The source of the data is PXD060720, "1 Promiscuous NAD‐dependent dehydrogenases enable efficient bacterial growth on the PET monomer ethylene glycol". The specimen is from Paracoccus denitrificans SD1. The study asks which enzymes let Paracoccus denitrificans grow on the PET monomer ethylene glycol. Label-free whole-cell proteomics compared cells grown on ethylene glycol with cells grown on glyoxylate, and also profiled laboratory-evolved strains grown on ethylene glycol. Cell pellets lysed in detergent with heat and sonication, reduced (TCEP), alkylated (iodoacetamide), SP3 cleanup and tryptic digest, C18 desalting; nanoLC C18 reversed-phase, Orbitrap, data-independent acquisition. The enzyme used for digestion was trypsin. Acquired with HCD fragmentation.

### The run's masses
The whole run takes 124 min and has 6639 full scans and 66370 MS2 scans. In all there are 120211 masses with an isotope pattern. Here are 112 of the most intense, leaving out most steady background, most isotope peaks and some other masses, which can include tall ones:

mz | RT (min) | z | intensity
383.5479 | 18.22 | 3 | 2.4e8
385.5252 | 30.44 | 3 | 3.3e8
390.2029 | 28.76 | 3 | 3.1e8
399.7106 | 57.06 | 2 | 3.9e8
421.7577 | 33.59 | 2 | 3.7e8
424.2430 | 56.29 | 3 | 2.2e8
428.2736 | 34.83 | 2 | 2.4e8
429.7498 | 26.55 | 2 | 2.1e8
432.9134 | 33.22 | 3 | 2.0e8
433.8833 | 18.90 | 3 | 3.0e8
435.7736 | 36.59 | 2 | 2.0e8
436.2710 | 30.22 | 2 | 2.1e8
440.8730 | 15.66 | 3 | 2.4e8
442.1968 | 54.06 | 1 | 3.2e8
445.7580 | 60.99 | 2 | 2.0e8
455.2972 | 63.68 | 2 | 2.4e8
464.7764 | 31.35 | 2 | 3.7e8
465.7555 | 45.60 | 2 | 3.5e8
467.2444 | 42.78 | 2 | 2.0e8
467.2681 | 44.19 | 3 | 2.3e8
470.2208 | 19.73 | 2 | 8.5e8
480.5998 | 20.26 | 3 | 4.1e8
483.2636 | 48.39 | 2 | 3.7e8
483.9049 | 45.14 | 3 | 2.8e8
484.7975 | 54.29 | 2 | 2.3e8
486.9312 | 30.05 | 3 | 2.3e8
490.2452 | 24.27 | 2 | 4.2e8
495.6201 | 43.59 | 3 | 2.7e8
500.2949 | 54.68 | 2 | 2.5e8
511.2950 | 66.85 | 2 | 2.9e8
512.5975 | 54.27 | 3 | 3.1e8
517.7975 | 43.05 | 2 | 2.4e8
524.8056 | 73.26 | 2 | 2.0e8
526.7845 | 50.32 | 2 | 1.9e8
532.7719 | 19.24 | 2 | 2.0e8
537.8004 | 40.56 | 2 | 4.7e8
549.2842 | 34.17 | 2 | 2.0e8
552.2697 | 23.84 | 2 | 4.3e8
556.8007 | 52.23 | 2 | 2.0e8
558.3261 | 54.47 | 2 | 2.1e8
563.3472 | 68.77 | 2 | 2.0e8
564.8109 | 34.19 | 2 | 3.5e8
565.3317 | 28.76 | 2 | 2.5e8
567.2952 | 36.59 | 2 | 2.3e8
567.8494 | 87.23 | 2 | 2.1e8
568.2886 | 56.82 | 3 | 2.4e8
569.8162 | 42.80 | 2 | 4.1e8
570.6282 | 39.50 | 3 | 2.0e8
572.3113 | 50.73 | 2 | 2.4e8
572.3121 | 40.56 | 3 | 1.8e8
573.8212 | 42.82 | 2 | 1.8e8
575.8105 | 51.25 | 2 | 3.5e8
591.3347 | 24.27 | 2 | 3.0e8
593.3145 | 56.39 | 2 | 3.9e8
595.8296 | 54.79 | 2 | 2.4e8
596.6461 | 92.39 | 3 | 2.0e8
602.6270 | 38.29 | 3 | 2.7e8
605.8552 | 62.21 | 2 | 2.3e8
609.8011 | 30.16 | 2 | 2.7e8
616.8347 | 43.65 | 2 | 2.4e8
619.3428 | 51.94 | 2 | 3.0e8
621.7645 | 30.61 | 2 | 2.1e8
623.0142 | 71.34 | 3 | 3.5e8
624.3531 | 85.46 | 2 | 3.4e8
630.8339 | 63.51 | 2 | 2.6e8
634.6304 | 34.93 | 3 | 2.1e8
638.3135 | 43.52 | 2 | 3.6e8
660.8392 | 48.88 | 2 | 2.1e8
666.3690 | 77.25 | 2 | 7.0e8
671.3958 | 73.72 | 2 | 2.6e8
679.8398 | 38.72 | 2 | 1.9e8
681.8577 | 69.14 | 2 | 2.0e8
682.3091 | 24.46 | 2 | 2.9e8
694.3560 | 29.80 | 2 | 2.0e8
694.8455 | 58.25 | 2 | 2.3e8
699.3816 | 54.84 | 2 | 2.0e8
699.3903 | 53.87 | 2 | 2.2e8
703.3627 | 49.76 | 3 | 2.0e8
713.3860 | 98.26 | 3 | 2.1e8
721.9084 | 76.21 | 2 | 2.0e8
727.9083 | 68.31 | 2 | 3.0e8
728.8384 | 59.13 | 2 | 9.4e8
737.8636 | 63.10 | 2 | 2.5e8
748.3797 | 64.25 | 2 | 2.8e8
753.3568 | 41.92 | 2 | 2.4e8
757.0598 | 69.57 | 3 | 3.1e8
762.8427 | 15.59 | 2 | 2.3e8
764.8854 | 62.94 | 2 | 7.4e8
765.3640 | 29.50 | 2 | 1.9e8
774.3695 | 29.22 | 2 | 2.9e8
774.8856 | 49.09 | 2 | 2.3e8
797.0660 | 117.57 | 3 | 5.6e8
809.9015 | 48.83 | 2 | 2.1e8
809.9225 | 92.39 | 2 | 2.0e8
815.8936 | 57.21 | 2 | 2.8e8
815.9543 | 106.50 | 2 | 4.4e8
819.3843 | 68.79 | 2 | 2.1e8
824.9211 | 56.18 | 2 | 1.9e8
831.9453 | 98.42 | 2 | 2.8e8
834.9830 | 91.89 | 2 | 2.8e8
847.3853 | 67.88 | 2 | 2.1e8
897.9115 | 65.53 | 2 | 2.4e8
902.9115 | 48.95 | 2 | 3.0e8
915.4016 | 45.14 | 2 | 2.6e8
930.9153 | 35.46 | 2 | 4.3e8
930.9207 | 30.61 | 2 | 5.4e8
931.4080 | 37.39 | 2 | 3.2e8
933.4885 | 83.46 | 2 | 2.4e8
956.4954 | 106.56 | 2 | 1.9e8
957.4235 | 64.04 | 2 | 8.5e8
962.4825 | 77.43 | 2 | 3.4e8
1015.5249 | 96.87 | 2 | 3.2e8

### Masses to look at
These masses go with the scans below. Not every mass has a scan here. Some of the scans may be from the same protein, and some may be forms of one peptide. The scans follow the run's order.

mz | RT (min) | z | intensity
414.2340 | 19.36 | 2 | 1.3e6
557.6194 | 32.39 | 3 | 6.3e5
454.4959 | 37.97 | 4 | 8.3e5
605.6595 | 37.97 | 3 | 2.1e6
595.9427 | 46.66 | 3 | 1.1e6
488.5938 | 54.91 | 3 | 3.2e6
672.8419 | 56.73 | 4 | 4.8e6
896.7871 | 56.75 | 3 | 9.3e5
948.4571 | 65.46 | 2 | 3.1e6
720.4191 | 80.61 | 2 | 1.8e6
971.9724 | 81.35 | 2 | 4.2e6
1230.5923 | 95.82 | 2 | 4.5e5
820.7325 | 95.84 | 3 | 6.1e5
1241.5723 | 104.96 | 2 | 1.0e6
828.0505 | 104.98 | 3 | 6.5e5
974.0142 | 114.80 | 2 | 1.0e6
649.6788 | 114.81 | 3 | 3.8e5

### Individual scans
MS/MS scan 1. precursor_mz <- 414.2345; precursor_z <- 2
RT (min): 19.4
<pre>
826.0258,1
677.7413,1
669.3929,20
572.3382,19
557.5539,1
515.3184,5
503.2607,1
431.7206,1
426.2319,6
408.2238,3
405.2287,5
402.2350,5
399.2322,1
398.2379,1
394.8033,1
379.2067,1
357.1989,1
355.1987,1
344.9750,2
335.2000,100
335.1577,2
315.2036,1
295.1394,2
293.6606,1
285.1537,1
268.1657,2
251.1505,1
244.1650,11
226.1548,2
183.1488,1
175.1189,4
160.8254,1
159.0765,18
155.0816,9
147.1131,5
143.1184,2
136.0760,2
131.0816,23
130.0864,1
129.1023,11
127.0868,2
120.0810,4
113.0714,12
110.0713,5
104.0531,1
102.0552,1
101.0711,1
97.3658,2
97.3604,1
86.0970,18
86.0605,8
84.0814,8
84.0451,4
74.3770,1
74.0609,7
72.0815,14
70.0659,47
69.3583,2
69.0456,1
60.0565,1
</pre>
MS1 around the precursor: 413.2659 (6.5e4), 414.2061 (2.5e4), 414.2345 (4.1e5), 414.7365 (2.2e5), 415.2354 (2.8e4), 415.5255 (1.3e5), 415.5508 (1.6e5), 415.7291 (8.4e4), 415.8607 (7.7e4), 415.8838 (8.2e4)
Fragment assignments: y1+ +K = 147.1131; y2+ +P = 244.1650; y3+ +A = 315.2036; y4+ +S = 402.2350; y5+ +L = 515.3184; y6+ +G = 572.3382; y7+ +P = 669.3929; y7++ = 335.2000; b2+ +GT = 159.0765; b5+ +PGL = 426.2319; y1-H2O+ = 129.1023; y1-NH3+ = 130.0864; y2-H2O+ = 226.1548; b4-H2O+ = 295.1394; b5-H2O+ = 408.2238; a2+ = 131.0816; a5+ = 398.2379; prec-H2O++ = 405.2287; internal PG-CO = 127.0868; internal PG = 155.0816; internal PGL = 268.1657; internal PGLS = 355.1987; P immonium = 70.0659; T immonium = 74.0609; K-NH3 immonium = 84.0814; L/I immonium = 86.0970
Suggested sequence: GTPGLSAPK [confident, 99%]
From: glutaryl-CoA dehydrogenase (ETF) (Pden_4412, A1BAD2)

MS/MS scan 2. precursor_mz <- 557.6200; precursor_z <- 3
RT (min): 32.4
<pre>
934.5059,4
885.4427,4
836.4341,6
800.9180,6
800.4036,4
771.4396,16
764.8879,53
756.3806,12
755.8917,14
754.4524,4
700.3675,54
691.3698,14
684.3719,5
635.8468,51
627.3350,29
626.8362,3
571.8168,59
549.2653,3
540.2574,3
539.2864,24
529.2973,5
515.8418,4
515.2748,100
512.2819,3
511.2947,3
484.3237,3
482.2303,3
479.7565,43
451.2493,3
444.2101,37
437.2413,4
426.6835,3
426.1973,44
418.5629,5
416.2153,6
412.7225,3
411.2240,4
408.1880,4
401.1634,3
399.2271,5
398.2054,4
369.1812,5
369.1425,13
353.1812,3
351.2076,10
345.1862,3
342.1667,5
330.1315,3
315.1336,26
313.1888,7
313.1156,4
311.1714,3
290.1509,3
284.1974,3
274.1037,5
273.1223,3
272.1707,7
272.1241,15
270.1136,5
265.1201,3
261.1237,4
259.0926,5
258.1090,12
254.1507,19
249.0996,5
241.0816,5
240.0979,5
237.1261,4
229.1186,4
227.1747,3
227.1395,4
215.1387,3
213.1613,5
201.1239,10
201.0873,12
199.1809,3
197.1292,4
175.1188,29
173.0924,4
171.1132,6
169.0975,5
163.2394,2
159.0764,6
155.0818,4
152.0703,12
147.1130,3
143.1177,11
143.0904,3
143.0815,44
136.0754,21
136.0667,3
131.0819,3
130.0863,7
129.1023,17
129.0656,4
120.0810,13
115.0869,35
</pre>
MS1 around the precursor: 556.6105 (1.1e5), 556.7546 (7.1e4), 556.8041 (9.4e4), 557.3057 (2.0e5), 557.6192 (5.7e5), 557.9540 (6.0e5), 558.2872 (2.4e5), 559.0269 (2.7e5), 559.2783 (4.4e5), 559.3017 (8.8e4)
Fragment assignments: y1+ +R = 175.1188; y2+ +D = 290.1509; y10++ = 479.7565; y11++ +A = 515.2748; y12++ +L = 571.8168; y15++ +DRD = 764.8879; y16++ +A = 800.4036; b2+ +AA = 143.0815; b3+ +D = 258.1090; b5++ +RD = 265.1201; b13++ = 627.3350; b15++ +AG = 691.3698; y2-NH3+ = 273.1223; y15-H2O++ = 755.8917; y15-NH3++ = 756.3806; b3-H2O+ = 240.0979; a2+ = 115.0869; internal GA = 129.0656; internal LG-CO = 143.1177; internal LG = 171.1132; internal DL-CO = 201.1239; internal DL = 229.1186; internal LGL = 284.1974; internal AALG = 313.1888; internal EGAG = 315.1336
Suggested sequence: AADRDLAALGLEGAGDR [leaning, 80%] or another sequence or form [doubtful, 20%]
From: ABC transporter related protein (Pden_1344, A1B1Q5), if the peptide is right

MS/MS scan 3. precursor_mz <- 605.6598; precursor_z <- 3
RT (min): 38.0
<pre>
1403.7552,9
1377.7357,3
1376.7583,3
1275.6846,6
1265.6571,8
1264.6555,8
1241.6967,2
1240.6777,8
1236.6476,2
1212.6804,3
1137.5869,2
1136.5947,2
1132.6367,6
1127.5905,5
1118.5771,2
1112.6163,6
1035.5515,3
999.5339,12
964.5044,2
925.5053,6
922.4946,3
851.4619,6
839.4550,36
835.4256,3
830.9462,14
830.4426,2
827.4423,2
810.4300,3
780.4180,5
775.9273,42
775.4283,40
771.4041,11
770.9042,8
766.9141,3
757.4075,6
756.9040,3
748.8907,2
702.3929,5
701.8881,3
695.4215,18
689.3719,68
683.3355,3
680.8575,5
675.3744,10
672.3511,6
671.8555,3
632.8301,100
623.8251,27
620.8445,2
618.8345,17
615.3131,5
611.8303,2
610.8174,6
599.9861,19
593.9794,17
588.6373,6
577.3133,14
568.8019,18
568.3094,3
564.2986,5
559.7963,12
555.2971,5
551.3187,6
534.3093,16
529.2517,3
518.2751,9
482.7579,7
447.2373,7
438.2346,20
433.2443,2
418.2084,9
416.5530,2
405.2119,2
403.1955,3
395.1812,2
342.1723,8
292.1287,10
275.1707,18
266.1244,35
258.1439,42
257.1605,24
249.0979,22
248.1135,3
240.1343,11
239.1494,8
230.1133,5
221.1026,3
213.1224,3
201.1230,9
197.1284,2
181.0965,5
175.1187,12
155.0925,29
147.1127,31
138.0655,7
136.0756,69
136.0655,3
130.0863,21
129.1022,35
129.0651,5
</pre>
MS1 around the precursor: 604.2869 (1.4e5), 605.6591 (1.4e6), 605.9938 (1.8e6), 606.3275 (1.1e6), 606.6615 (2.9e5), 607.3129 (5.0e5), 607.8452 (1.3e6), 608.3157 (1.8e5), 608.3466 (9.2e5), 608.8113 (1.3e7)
Fragment assignments: y1+ +K = 147.1127; y2+ +Q = 275.1707; y3+ +Y = 438.2346; y4+ +L = 551.3187; y6+ +TQ = 780.4180; y7+ +A = 851.4619; y8+ +A = 922.4946; y10+ +PL = 1132.6367; y12++ +NR = 701.8881; y13++ +F = 775.4283; y14++ +Q = 839.4550; b2+ +HQ = 266.1244; b5+ +FNR = 683.3355; b5++ = 342.1723; b7++ +PL = 447.2373; b8+ +A = 964.5044; b8++ = 482.7579; b9+ +A = 1035.5515; b9++ = 518.2751; b10+ +T = 1136.5947; b10++ = 568.8019; b11+ +Q = 1264.6555; b11++ = 632.8301; b12+ +L = 1377.7357; b12++ = 689.3719; b13++ +Y = 770.9042; y1-H2O+ = 129.1022; y1-NH3+ = 130.0863; y2-H2O+ = 257.1605; y2-NH3+ = 258.1439; y13-NH3++ = 766.9141; y14-H2O++ = 830.4426; y14-NH3++ = 830.9462; b2-H2O+ = 248.1135; b2-NH3+ = 249.0979; b3-H2O+ = 395.1812; b10-H2O+ = 1118.5771; b10-H2O++ = 559.7963; b11-H2O++ = 623.8251; b12-NH3++ = 680.8575; prec-NH3+++ = 599.9861; internal TQ = 230.1133; internal YQ = 292.1287; internal QLY = 405.2119; Y immonium = 136.0756; y12++ 13C = 702.3929; b13++ 13C = 771.4041; y13++ 13C = 775.9273; b11+ 13C = 1265.6571
Suggested sequence: HQFNRPLAATQLYQK [confident, 99%]
From: glutaryl-CoA dehydrogenase (ETF) (Pden_4412, A1BAD2)

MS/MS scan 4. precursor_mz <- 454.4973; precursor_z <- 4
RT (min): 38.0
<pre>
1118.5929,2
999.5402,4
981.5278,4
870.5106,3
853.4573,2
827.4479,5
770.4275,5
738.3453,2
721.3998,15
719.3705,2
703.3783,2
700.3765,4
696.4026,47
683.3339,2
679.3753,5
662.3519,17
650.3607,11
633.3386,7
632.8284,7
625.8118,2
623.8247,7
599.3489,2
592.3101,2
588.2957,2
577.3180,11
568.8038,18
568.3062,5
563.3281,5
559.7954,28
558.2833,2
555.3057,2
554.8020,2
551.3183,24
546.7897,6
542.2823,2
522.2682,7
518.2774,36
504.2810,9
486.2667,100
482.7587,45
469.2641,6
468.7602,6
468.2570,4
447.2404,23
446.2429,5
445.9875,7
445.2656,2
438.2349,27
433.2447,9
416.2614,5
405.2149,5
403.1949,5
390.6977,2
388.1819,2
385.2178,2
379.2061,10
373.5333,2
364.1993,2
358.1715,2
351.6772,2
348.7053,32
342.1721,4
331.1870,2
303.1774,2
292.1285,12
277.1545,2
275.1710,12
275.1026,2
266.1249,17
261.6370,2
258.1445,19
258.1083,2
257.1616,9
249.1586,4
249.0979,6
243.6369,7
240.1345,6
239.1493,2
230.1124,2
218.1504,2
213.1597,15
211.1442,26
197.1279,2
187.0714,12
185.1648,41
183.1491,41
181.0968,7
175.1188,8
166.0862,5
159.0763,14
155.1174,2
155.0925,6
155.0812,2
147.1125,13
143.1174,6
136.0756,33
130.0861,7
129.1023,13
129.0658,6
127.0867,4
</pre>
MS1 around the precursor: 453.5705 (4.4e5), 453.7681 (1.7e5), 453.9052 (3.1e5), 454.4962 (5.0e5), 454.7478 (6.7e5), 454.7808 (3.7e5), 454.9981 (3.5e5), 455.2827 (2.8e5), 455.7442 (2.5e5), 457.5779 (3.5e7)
The same neutral mass as scan 3, at another charge and at about the same time. Recurring here: scan 3's b8++, b9++, b10++, b11++, y1+, y2+, y3+ and y4+.
Fragment assignments: y1+ +K = 147.1125; y2+ +Q = 275.1710; y3+ +Y = 438.2349; y4+ +L = 551.3183; y5+ +Q = 679.3753; b2+ +HQ = 266.1249; b5+ +FNR = 683.3339; b5++ = 342.1721; b6++ +P = 390.6977; b7++ +L = 447.2404; b8++ +A = 482.7587; b9++ +A = 518.2774; b10++ +T = 568.8038; b11++ +Q = 632.8284; y1-H2O+ = 129.1023; y1-NH3+ = 130.0861; y2-H2O+ = 257.1616; y2-NH3+ = 258.1445; y5-NH3+ = 662.3519; b2-NH3+ = 249.0979; b10-H2O+ = 1118.5929; b10-H2O++ = 559.7954; b11-H2O++ = 623.8247; internal QLY = 405.2149; Y immonium = 136.0756
Suggested sequence: HQFNRPLAATQLYQK [confident, 99%]
From: glutaryl-CoA dehydrogenase (ETF) (Pden_4412, A1BAD2)

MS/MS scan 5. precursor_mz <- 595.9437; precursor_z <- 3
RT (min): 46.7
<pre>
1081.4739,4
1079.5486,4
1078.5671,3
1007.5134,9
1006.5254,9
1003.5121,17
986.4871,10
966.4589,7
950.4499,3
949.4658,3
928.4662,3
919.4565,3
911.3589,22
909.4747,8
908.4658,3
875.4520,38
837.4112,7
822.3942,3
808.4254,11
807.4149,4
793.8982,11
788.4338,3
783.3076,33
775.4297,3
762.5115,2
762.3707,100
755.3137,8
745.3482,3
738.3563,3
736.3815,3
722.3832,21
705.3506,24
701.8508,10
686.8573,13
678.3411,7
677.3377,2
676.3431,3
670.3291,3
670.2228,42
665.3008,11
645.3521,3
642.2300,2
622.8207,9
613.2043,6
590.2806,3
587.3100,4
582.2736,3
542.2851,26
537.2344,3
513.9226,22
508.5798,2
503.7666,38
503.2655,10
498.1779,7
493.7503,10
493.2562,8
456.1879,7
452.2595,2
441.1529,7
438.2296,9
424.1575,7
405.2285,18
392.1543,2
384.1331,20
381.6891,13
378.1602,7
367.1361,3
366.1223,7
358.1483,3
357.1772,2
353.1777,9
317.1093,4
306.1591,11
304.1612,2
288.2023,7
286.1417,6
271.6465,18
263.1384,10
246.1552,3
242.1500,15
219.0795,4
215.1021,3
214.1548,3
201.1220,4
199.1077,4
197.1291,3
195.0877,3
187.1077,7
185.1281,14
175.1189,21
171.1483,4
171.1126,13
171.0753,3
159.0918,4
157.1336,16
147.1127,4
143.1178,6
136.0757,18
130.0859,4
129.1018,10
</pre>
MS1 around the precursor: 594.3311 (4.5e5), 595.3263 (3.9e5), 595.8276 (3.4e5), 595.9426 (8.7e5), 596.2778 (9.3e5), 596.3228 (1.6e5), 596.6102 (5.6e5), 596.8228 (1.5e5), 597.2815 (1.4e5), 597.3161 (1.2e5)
Fragment assignments: y1+ +R = 175.1189; y2+ +M = 306.1591; y3+ +V = 405.2285; y4+ +H = 542.2851; y4++ = 271.6465; y5+ +Y = 705.3506; y5++ = 353.1777; y6+ +G = 762.3707; y6++ = 381.6891; y7+ +I = 875.4520; y7++ = 438.2296; y8+ +Q = 1003.5121; y10++ +GI = 587.3100; y13++ +GGN[Deamidated] = 701.8508; y14+++ +H = 513.9226; b3+ +DMH = 384.1331; b4+ +G = 441.1529; b5+ +G = 498.1779; b6+ +N[Deamidated] = 613.2043; b7+ +G = 670.2228; b8+ +I = 783.3076; b8++ = 392.1543; b9+ +Q = 911.3589; b9++ = 456.1879; b11+ +IG = 1081.4739; y4-NH3++ = 263.1384; y6-NH3+ = 745.3482; y8-NH3+ = 986.4871; y8-NH3++ = 493.7503; b3-H2O+ = 366.1223; a2+ = 219.0795; a7+ = 642.2300; a8+ = 755.3137; internal GI-CO = 143.1178; internal GI = 171.1126; internal HG = 195.0877; internal IQ-CO = 214.1548; internal IQ = 242.1500; internal N[Deamidated]GI = 286.1417; internal GYH = 358.1483; internal HGGN[Deamidated] = 367.1361; Y immonium = 136.0757
Suggested sequence: DMHGGN[Deamidated]GIQIGYHVMR [confident, 99%]
From: glutaryl-CoA dehydrogenase (ETF) (Pden_4412, A1BAD2)

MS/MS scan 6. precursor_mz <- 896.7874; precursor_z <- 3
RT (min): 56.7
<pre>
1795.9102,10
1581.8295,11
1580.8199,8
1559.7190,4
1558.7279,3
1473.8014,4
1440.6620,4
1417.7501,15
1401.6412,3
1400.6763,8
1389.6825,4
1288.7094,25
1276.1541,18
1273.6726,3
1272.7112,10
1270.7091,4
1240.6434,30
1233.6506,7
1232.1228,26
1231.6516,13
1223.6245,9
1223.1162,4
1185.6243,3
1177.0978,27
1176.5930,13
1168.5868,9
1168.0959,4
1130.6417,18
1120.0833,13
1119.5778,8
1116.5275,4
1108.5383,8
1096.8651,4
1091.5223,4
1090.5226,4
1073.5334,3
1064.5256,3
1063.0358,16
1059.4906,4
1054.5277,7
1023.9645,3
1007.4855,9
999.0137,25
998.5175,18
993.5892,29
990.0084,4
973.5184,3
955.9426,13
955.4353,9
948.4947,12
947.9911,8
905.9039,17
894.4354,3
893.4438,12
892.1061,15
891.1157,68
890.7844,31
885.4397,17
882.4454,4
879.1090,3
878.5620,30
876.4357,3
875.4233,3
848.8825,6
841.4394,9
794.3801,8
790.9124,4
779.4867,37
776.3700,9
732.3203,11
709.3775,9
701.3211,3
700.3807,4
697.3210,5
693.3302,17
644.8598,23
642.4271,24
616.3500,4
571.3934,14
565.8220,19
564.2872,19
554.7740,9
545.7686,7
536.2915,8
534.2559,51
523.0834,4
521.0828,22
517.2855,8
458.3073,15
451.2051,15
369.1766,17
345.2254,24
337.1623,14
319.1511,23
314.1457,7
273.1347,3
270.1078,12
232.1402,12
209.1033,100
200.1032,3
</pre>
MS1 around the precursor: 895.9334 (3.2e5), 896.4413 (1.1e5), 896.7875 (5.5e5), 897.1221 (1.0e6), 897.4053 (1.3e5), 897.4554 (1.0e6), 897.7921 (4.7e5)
Fragment assignments: y2+ +GR = 232.1402; y3+ +L = 345.2254; y4+ +I = 458.3073; y5+ +L = 571.3934; y6+ +A = 642.4271; y7+ +H = 779.4867; y8+ +V = 878.5620; y9+ +D = 993.5892; y10+ +H = 1130.6417; y10++ = 565.8220; y11++ +T = 616.3500; y12+ +G = 1288.7094; y12++ = 644.8598; y13+ +E = 1417.7501; y13++ = 709.3775; y14+ +Y = 1580.8199; y14++ = 790.9124; y15++ +T = 841.4394; y16+ +N = 1795.9102; y17++ +V = 947.9911; y18++ +T = 998.5175; y19++ +E = 1063.0358; y20++ +L = 1119.5778; y21++ +N = 1176.5930; y22++ +Q = 1240.6434; y23++ +A = 1276.1541; b2+ +HA = 209.1033; b3+ +Q = 337.1623; b4+ +N = 451.2051; b5+ +L = 564.2872; b6+ +E = 693.3302; b7+ +T = 794.3801; b8+ +V = 893.4438; b9+ +N = 1007.4855; b10+ +T = 1108.5383; b10++ = 554.7740; b14+ = 1558.7279; b16++ +HD = 905.9039; b17++ +V = 955.4353; b18++ +H = 1023.9645; b19++ +A = 1059.4906; y12-H2O+ = 1270.7091; y13-H2O++ = 700.3807; y18-NH3++ = 990.0084; y19-NH3++ = 1054.5277; y21-NH3++ = 1168.0959; y22-NH3++ = 1232.1228; b3-H2O+ = 319.1511; b7-H2O+ = 776.3700; b10-H2O+ = 1090.5226; b10-NH3+ = 1091.5223; b10-H2O++ = 545.7686; a5+ = 536.2915; prec-H2O+++ = 890.7844; prec-NH3+++ = 891.1157; internal AQ = 200.1032; internal AQN = 314.1457; y17++ 13C = 948.4947; b17++ 13C = 955.9426; y18++ 13C = 999.0137; y20++ 13C = 1120.0833; y21++ 13C = 1177.0978; b14+ 13C = 1559.7190; y14+ 13C = 1581.8295
Suggested sequence: HAQNLETVNTYEGTHDVHALILGR [confident, 99%]
From: glutaryl-CoA dehydrogenase (ETF) (Pden_4412, A1BAD2)

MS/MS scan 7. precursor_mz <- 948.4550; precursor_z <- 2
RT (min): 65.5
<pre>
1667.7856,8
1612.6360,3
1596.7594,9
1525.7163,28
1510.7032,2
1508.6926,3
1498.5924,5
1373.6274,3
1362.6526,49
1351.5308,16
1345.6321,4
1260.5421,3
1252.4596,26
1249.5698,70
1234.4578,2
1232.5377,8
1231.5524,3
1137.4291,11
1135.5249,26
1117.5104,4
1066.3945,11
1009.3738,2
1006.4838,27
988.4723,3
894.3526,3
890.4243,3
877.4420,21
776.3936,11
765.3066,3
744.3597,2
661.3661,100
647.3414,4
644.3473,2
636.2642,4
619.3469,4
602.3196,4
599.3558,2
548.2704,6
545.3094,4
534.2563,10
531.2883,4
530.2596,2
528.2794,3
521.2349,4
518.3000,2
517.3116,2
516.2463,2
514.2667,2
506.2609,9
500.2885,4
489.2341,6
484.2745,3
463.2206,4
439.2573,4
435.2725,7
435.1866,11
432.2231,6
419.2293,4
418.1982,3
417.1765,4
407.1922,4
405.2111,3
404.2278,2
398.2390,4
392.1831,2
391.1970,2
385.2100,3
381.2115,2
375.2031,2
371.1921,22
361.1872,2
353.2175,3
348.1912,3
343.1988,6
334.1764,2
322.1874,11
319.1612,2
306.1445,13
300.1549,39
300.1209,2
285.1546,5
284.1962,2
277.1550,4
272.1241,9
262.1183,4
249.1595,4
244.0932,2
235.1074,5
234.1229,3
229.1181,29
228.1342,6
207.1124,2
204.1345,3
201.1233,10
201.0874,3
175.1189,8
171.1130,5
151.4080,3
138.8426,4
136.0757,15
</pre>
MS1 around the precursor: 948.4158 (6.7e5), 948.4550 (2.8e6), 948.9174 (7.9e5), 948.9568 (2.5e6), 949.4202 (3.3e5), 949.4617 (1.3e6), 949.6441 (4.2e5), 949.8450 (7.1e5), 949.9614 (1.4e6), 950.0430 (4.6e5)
Fragment assignments: y1+ +R = 175.1189; y2+ +F = 322.1874; y3+ +I = 435.2725; y5+ +PE = 661.3661; y6+ +D = 776.3936; y7+ +T = 877.4420; y8+ +E = 1006.4838; y9+ +E = 1135.5249; y10+ +N = 1249.5698; y11+ +L = 1362.6526; y12+ +Y = 1525.7163; y13+ +A = 1596.7594; y14+ +A = 1667.7856; b2+ +VE = 229.1181; b3+ +A = 300.1549; b4+ +A = 371.1921; b5+ +Y = 534.2563; b6+ +L = 647.3414; b8+ +NE = 890.4243; y8-H2O+ = 988.4723; y9-H2O+ = 1117.5104; y10-H2O+ = 1231.5524; y10-NH3+ = 1232.5377; y11-NH3+ = 1345.6321; y12-NH3+ = 1508.6926; b5-H2O+ = 516.2463; b7-NH3+ = 744.3597; a2+ = 201.1233; a4+ = 343.1988; a5+ = 506.2609; a6+ = 619.3469; internal EA = 201.0874; internal AY-CO = 207.1124; internal LN = 228.1342; internal AY = 235.1074; internal NE = 244.0932; internal YL-CO = 249.1595; internal EAA = 272.1241; internal YL = 277.1550; internal AAY = 306.1445; internal AYL = 348.1912; internal YLN = 391.1970; internal AAYL = 419.2293; internal EAAY = 435.1866; Y immonium = 136.0757
Suggested sequence: VEAAYLNEETDPEIFR [confident, 99%]
From: glutaryl-CoA dehydrogenase (ETF) (Pden_4412, A1BAD2)

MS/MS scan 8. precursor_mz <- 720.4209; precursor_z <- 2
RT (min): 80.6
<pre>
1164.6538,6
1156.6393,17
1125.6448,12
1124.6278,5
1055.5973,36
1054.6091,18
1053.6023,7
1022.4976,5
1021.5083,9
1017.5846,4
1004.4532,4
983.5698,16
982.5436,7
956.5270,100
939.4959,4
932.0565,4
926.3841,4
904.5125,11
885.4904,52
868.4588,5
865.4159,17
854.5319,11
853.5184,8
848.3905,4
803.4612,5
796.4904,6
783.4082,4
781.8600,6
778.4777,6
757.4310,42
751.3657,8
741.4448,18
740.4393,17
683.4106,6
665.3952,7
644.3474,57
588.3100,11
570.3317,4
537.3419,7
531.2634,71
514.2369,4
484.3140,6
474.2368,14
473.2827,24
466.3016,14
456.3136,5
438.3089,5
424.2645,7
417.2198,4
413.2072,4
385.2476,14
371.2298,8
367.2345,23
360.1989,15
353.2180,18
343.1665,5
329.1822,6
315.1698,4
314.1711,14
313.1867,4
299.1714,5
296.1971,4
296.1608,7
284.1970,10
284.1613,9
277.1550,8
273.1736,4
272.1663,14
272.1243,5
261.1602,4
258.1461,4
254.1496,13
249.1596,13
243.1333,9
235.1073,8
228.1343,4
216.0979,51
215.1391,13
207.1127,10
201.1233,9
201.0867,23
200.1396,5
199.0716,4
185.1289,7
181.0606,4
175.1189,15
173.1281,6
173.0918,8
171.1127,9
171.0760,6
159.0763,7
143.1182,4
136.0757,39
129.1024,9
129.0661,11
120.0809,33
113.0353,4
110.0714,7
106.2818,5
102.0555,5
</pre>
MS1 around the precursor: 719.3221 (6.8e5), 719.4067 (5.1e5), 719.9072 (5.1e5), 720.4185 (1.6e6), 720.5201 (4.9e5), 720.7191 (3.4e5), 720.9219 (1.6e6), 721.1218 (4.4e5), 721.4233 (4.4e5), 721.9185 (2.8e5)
Fragment assignments: -
Suggested sequence: no confident match

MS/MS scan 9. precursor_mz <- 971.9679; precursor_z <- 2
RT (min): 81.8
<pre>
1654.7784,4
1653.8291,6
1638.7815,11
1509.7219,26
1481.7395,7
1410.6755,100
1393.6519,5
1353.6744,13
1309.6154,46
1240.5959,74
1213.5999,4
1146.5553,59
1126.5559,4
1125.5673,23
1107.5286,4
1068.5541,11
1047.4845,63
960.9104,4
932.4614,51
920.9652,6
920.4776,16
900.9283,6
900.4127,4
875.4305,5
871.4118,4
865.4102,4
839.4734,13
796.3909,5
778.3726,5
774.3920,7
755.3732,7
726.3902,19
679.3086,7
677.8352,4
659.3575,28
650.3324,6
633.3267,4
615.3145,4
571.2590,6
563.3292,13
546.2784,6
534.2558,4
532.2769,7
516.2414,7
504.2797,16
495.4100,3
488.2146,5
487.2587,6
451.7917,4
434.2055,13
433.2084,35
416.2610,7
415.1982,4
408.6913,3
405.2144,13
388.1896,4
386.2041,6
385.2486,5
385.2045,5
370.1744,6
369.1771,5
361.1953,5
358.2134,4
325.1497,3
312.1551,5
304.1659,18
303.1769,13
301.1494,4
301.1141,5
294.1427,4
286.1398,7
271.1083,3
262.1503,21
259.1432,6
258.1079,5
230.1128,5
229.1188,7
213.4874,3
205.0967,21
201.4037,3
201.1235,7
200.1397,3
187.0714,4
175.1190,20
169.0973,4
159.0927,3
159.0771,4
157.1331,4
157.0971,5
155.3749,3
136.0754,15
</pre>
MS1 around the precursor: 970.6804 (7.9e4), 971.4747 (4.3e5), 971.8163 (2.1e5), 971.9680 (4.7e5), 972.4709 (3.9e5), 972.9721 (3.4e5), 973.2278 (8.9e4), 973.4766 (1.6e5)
Fragment assignments: -
Suggested sequence: none found
Several fragments fit a peptide of similar m/z: FGVEVTYVDGTDLGQWR, 2+, precursor 971.47. Ions: y1+ = 175.1190; b2+ = 205.0967; b3+ = 304.1659; y2+ = 361.1953; b4+ = 433.2084; b5+ = 532.2769; y4+ = 546.2784; b6+ = 633.3267; y5+ = 659.3575; y6+ = 774.3920; b7+ = 796.3909; y8+ = 932.4614; y9+ = 1047.4845; y10+ = 1146.5553; y11+ = 1309.6154; y14+ = 1638.7815

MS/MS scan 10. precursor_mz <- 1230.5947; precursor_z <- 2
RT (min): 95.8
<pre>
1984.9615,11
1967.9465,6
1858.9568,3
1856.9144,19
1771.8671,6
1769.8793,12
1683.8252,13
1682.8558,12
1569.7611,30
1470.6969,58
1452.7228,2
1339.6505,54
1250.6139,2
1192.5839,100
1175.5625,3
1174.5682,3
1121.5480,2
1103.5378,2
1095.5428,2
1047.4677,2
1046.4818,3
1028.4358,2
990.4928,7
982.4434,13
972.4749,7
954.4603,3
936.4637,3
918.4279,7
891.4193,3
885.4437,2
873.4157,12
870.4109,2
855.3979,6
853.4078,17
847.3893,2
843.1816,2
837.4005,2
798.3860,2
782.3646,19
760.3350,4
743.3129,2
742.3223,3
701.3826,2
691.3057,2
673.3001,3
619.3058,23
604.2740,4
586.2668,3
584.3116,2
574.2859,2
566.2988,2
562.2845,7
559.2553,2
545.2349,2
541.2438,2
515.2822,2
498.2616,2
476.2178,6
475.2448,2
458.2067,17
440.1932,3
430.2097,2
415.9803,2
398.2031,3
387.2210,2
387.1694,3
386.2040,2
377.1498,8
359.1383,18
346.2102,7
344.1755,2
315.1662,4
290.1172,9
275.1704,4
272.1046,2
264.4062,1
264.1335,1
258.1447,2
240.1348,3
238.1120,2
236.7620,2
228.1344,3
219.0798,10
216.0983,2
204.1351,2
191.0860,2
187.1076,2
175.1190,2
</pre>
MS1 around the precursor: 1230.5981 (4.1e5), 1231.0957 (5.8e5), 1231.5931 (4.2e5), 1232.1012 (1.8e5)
Fragment assignments: y2+ +QK = 275.1704; y3+ +A = 346.2102; y4+ +E = 475.2448; y5+ +S = 562.2845; y6+ +G = 619.3058; y7+ +Y = 782.3646; y8+ +A = 853.4078; y9+ +E = 982.4434; y10+ +I = 1095.5428; y11+ +P = 1192.5839; y12+ +F = 1339.6505; y13+ +M = 1470.6969; y14+ +V = 1569.7611; y15+ +L = 1682.8558; y16+ +S = 1769.8793; y16++ = 885.4437; y17+ +S = 1856.9144; y18+ +Q = 1984.9615; b2+ +SM = 219.0798; b3+ +A = 290.1172; b4+ +S = 377.1498; b5+ +V = 476.2178; b6+ +Q = 604.2740; b7+ +S = 691.3057; b9+ +SL = 891.4193; b10+ +V = 990.4928; b11+ +M = 1121.5480; y2-NH3+ = 258.1447; y11-H2O+ = 1174.5682; y11-NH3+ = 1175.5625; b3-H2O+ = 272.1046; b4-H2O+ = 359.1383; b5-H2O+ = 458.2067; b6-H2O+ = 586.2668; b7-H2O+ = 673.3001; b8-H2O+ = 760.3350; b9-H2O+ = 873.4157; b10-H2O+ = 972.4749; b11-H2O+ = 1103.5378; b19-H2O+ = 1967.9465; a2+ = 191.0860; internal SV = 187.1076; internal QS = 216.0983; internal VQ = 228.1344; internal SVQ = 315.1662; internal ASVQ = 386.2040; internal SSLV = 387.2210; internal PIEAY = 574.2859
Suggested sequence: SMASVQSSLVMFPIEAYGSEAQK [confident, 99%]
From: glutaryl-CoA dehydrogenase (ETF) (Pden_4412, A1BAD2)

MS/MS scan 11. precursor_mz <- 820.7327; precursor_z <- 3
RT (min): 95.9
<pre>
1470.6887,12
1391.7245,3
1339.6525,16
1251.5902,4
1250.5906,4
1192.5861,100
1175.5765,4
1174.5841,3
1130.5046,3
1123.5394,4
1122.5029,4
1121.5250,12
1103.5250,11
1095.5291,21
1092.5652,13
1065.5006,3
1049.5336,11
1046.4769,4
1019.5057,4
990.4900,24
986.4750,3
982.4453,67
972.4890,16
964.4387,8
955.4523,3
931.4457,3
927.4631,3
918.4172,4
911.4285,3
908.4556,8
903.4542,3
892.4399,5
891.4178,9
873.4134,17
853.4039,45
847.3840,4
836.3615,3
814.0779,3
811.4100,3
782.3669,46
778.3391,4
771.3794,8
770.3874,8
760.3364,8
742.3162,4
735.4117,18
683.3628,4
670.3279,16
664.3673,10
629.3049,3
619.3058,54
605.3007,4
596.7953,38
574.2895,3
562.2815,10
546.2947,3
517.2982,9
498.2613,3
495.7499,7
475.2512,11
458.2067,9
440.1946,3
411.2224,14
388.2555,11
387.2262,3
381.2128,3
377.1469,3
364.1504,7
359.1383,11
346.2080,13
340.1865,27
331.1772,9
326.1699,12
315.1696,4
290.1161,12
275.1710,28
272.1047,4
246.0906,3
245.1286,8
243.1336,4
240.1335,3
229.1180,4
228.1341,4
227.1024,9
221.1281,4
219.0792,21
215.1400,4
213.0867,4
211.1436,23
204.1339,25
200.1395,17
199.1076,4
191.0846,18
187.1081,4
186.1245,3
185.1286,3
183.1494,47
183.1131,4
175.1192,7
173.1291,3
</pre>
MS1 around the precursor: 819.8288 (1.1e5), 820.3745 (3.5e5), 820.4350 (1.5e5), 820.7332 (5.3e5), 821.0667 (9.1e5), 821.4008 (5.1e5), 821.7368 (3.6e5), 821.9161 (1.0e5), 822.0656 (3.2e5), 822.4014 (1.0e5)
Same neutral mass as scan 10, in a different charge state and at about the same time. The peaks in common include scan 10's y6+, y7+, y8+, y9+, y10+, y11+, y12+ and y13+.
Fragment assignments: y2+ +QK = 275.1710; y3+ +A = 346.2080; y4+ +E = 475.2512; y5+ +S = 562.2815; y6+ +G = 619.3058; y7+ +Y = 782.3669; y8+ +A = 853.4039; y9+ +E = 982.4453; y10+ +I = 1095.5291; y11+ +P = 1192.5861; y11++ = 596.7953; y12+ +F = 1339.6525; y12++ = 670.3279; y13+ +M = 1470.6887; b2+ +SM = 219.0792; b3+ +A = 290.1161; b4+ +S = 377.1469; b8+ = 778.3391; b9+ +L = 891.4178; b10+ +V = 990.4900; b11+ +M = 1121.5250; y9-H2O+ = 964.4387; b3-H2O+ = 272.1047; b4-H2O+ = 359.1383; b5-H2O+ = 458.2067; b9-H2O+ = 873.4134; b11-H2O+ = 1103.5250; b12-H2O+ = 1250.5906; a2+ = 191.0846; internal PI-CO = 183.1494; internal SV = 187.1081; internal VQ-CO = 200.1395; internal PI = 211.1436; internal IE-CO = 215.1400; internal VQ = 228.1341; internal IE = 243.1336; internal FP = 245.1286; internal PIE = 340.1865; internal EAY = 364.1504; internal PIEA = 411.2224; internal PIEAY = 574.2895; b12-H2O+ 13C = 1251.5902
Suggested sequence: SMASVQSSLVMFPIEAYGSEAQK [confident, 99%]
From: glutaryl-CoA dehydrogenase (ETF) (Pden_4412, A1BAD2)

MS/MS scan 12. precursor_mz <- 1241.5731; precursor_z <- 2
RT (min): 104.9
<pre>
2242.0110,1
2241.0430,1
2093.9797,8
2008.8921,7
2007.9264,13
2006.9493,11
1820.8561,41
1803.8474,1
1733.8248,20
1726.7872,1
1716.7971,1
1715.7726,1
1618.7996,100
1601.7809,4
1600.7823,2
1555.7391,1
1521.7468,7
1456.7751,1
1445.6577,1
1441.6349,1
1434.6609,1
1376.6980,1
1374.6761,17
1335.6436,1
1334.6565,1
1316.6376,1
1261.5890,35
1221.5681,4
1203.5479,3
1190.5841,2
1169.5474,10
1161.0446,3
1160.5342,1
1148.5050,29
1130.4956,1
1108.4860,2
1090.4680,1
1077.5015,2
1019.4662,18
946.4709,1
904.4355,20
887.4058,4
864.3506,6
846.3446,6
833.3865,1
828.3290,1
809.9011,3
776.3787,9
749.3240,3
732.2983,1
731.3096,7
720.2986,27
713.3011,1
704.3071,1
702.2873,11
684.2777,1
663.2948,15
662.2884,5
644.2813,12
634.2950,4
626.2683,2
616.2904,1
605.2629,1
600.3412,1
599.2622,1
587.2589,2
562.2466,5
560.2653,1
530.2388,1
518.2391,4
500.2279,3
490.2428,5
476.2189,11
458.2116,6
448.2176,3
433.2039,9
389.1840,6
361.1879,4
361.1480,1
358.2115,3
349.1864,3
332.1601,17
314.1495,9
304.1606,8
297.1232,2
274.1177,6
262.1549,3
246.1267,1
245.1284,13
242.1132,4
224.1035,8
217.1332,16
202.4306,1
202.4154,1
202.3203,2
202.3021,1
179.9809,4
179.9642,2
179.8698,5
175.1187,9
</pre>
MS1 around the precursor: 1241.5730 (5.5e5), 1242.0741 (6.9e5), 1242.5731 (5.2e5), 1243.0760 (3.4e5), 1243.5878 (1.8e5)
Fragment assignments: y1+ +R = 175.1187; y2+ +E = 304.1606; y3+ +E = 433.2039; y4+ +E = 562.2466; y5+ +T = 663.2948; y6+ +L = 776.3787; y7+ +Q = 904.4355; y8+ +D = 1019.4662; y9+ +E = 1148.5050; y10+ +L = 1261.5890; y11+ +L = 1374.6761; y12+ +F = 1521.7468; y13+ +P = 1618.7996; y13++ = 809.9011; y14+ +D = 1733.8248; y15+ +S = 1820.8561; y16+ +W = 2006.9493; y17+ +S = 2093.9797; y18+ +F = 2241.0430; y19++ +P = 1169.5474; b3+ +GSP = 242.1132; b4+ +F = 389.1840; b5+ +S = 476.2189; b6+ +W = 662.2884; b7+ +S = 749.3240; b8+ +D = 864.3506; b10+ +PF = 1108.4860; b11+ +L = 1221.5681; b12+ +L = 1334.6565; y7-NH3+ = 887.4058; y9-H2O+ = 1130.4956; y13-H2O+ = 1600.7823; y13-NH3+ = 1601.7809; y14-NH3+ = 1716.7971; y15-NH3+ = 1803.8474; y19-H2O++ = 1160.5342; y19-NH3++ = 1161.0446; b3-H2O+ = 224.1035; b6-H2O+ = 644.2813; b7-H2O+ = 731.3096; b8-H2O+ = 846.3446; b10-H2O+ = 1090.4680; b11-H2O+ = 1203.5479; b12-H2O+ = 1316.6376; b13-H2O+ = 1445.6577; a4+ = 361.1879; a5+ = 448.2176; a6+ = 634.2950; internal PF-CO = 217.1332; internal PF = 245.1284; internal SW = 274.1177; internal SPF-H2O = 314.1495; internal SPF = 332.1601; internal PFL = 358.2115; internal SWS = 361.1480; internal PFSW = 518.2391; internal PFLLE = 600.3412; internal PFSWSD = 720.2986
Suggested sequence: GSPFSWSDPFLLEDQLTEEER [confident, 99%]
From: glutaryl-CoA dehydrogenase (ETF) (Pden_4412, A1BAD2)

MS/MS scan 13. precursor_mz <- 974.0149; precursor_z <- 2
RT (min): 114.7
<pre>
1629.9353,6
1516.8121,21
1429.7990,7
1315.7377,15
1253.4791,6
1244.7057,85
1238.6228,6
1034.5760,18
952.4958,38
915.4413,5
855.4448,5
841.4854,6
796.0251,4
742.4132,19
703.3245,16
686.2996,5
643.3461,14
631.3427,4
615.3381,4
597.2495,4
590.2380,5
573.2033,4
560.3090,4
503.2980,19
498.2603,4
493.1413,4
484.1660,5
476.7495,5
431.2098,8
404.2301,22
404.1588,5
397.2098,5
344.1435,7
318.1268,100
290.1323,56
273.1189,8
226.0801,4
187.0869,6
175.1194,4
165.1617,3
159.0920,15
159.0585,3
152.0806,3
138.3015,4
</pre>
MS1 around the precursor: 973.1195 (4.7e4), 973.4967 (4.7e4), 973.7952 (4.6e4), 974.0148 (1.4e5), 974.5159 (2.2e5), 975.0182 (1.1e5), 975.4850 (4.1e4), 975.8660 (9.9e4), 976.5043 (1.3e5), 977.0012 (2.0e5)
Fragment assignments: y3+ +WAK = 404.2301; y4+ +V = 503.2980; y9+ = 1034.5760; y11+ +PI = 1244.7057; y12+ +A = 1315.7377; y13+ +N = 1429.7990; y14+ +S = 1516.8121; b2+ +MW = 318.1268; b3+ +I = 431.2098; b6+ +SNA = 703.3245; b6-NH3+ = 686.2996; a2+ = 290.1323; internal SNA = 273.1189; internal PIAD = 397.2098; internal PIADVF = 643.3461; W immonium = 159.0920
Suggested sequence: MWISNAPIADVFVVWAK [confident, 99%]
From: glutaryl-CoA dehydrogenase (ETF) (Pden_4412, A1BAD2)

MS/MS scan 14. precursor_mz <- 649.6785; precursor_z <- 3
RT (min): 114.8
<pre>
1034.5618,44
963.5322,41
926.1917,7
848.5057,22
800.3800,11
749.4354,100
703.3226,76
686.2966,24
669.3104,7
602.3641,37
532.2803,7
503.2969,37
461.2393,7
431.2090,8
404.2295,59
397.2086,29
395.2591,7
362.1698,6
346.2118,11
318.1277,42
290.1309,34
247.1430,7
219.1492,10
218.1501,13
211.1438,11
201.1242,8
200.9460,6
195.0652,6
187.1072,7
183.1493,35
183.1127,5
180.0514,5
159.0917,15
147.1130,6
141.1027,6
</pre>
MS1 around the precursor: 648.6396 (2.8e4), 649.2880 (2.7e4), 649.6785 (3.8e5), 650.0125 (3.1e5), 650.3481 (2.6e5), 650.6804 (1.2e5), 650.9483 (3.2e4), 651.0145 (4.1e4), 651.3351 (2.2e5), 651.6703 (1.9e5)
The same neutral mass as scan 13, in a different charge state and at about the same time. Shared peaks include scan 13's b2+, b3+, b6+, y3+, y4+ and y9+.
Fragment assignments: y1+ +K = 147.1130; y2+ +A = 218.1501; y3+ +W = 404.2295; y4+ +V = 503.2969; y5+ +V = 602.3641; y6+ +F = 749.4354; y7+ +V = 848.5057; y8+ +D = 963.5322; y9+ +A = 1034.5618; b2+ +MW = 318.1277; b3+ +I = 431.2090; b6+ +SNA = 703.3226; b7+ +P = 800.3800; y2-NH3+ = 201.1242; b6-NH3+ = 686.2966; a2+ = 290.1309; internal PI-CO = 183.1493; internal PI = 211.1438; internal VF-CO = 219.1492; internal VF = 247.1430; internal VFV = 346.2118; internal DVF = 362.1698; internal PIAD = 397.2086; internal DVFV = 461.2393; W immonium = 159.0917
Suggested sequence: MWISNAPIADVFVVWAK [confident, 99%]
From: glutaryl-CoA dehydrogenase (ETF) (Pden_4412, A1BAD2)

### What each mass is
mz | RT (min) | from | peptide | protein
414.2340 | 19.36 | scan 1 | GTPGLSAPK | glutaryl-CoA dehydrogenase (ETF) (A1BAD2)
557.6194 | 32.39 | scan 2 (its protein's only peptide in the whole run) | AADRDLAALGLEGAGDR (uncertain) | ABC transporter related protein (A1B1Q5), if the peptide is right (rests on one peptide)
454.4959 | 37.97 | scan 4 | HQFNRPLAATQLYQK | glutaryl-CoA dehydrogenase (ETF) (A1BAD2)
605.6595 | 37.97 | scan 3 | HQFNRPLAATQLYQK | glutaryl-CoA dehydrogenase (ETF) (A1BAD2)
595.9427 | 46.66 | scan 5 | DMHGGN[Deamidated]GIQIGYHVMR | glutaryl-CoA dehydrogenase (ETF) (A1BAD2)
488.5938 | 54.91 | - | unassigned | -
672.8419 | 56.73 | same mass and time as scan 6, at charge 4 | HAQNLETVNTYEGTHDVHALILGR | glutaryl-CoA dehydrogenase (ETF) (A1BAD2)
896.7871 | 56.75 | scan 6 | HAQNLETVNTYEGTHDVHALILGR | glutaryl-CoA dehydrogenase (ETF) (A1BAD2)
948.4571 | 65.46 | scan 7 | VEAAYLNEETDPEIFR | glutaryl-CoA dehydrogenase (ETF) (A1BAD2)
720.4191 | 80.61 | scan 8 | unassigned | -
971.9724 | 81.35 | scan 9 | unassigned | -
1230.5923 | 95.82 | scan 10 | SMASVQSSLVMFPIEAYGSEAQK | glutaryl-CoA dehydrogenase (ETF) (A1BAD2)
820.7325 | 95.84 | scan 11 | SMASVQSSLVMFPIEAYGSEAQK | glutaryl-CoA dehydrogenase (ETF) (A1BAD2)
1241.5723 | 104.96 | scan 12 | GSPFSWSDPFLLEDQLTEEER | glutaryl-CoA dehydrogenase (ETF) (A1BAD2)
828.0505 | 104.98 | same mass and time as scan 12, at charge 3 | GSPFSWSDPFLLEDQLTEEER | glutaryl-CoA dehydrogenase (ETF) (A1BAD2)
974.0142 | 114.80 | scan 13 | MWISNAPIADVFVVWAK | glutaryl-CoA dehydrogenase (ETF) (A1BAD2)
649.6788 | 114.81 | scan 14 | MWISNAPIADVFVVWAK | glutaryl-CoA dehydrogenase (ETF) (A1BAD2)

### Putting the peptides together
- Scans 1, 3, 4, 5, 6, 7, 10, 11, 12, 13 and 14: 8 peptides of glutaryl-CoA dehydrogenase (ETF) (Pden_4412, A1BAD2). These scans cover residues 12-32, 50-65, 107-129, 177-193, 209-217, 288-302 and 355-394 of its 403 residues.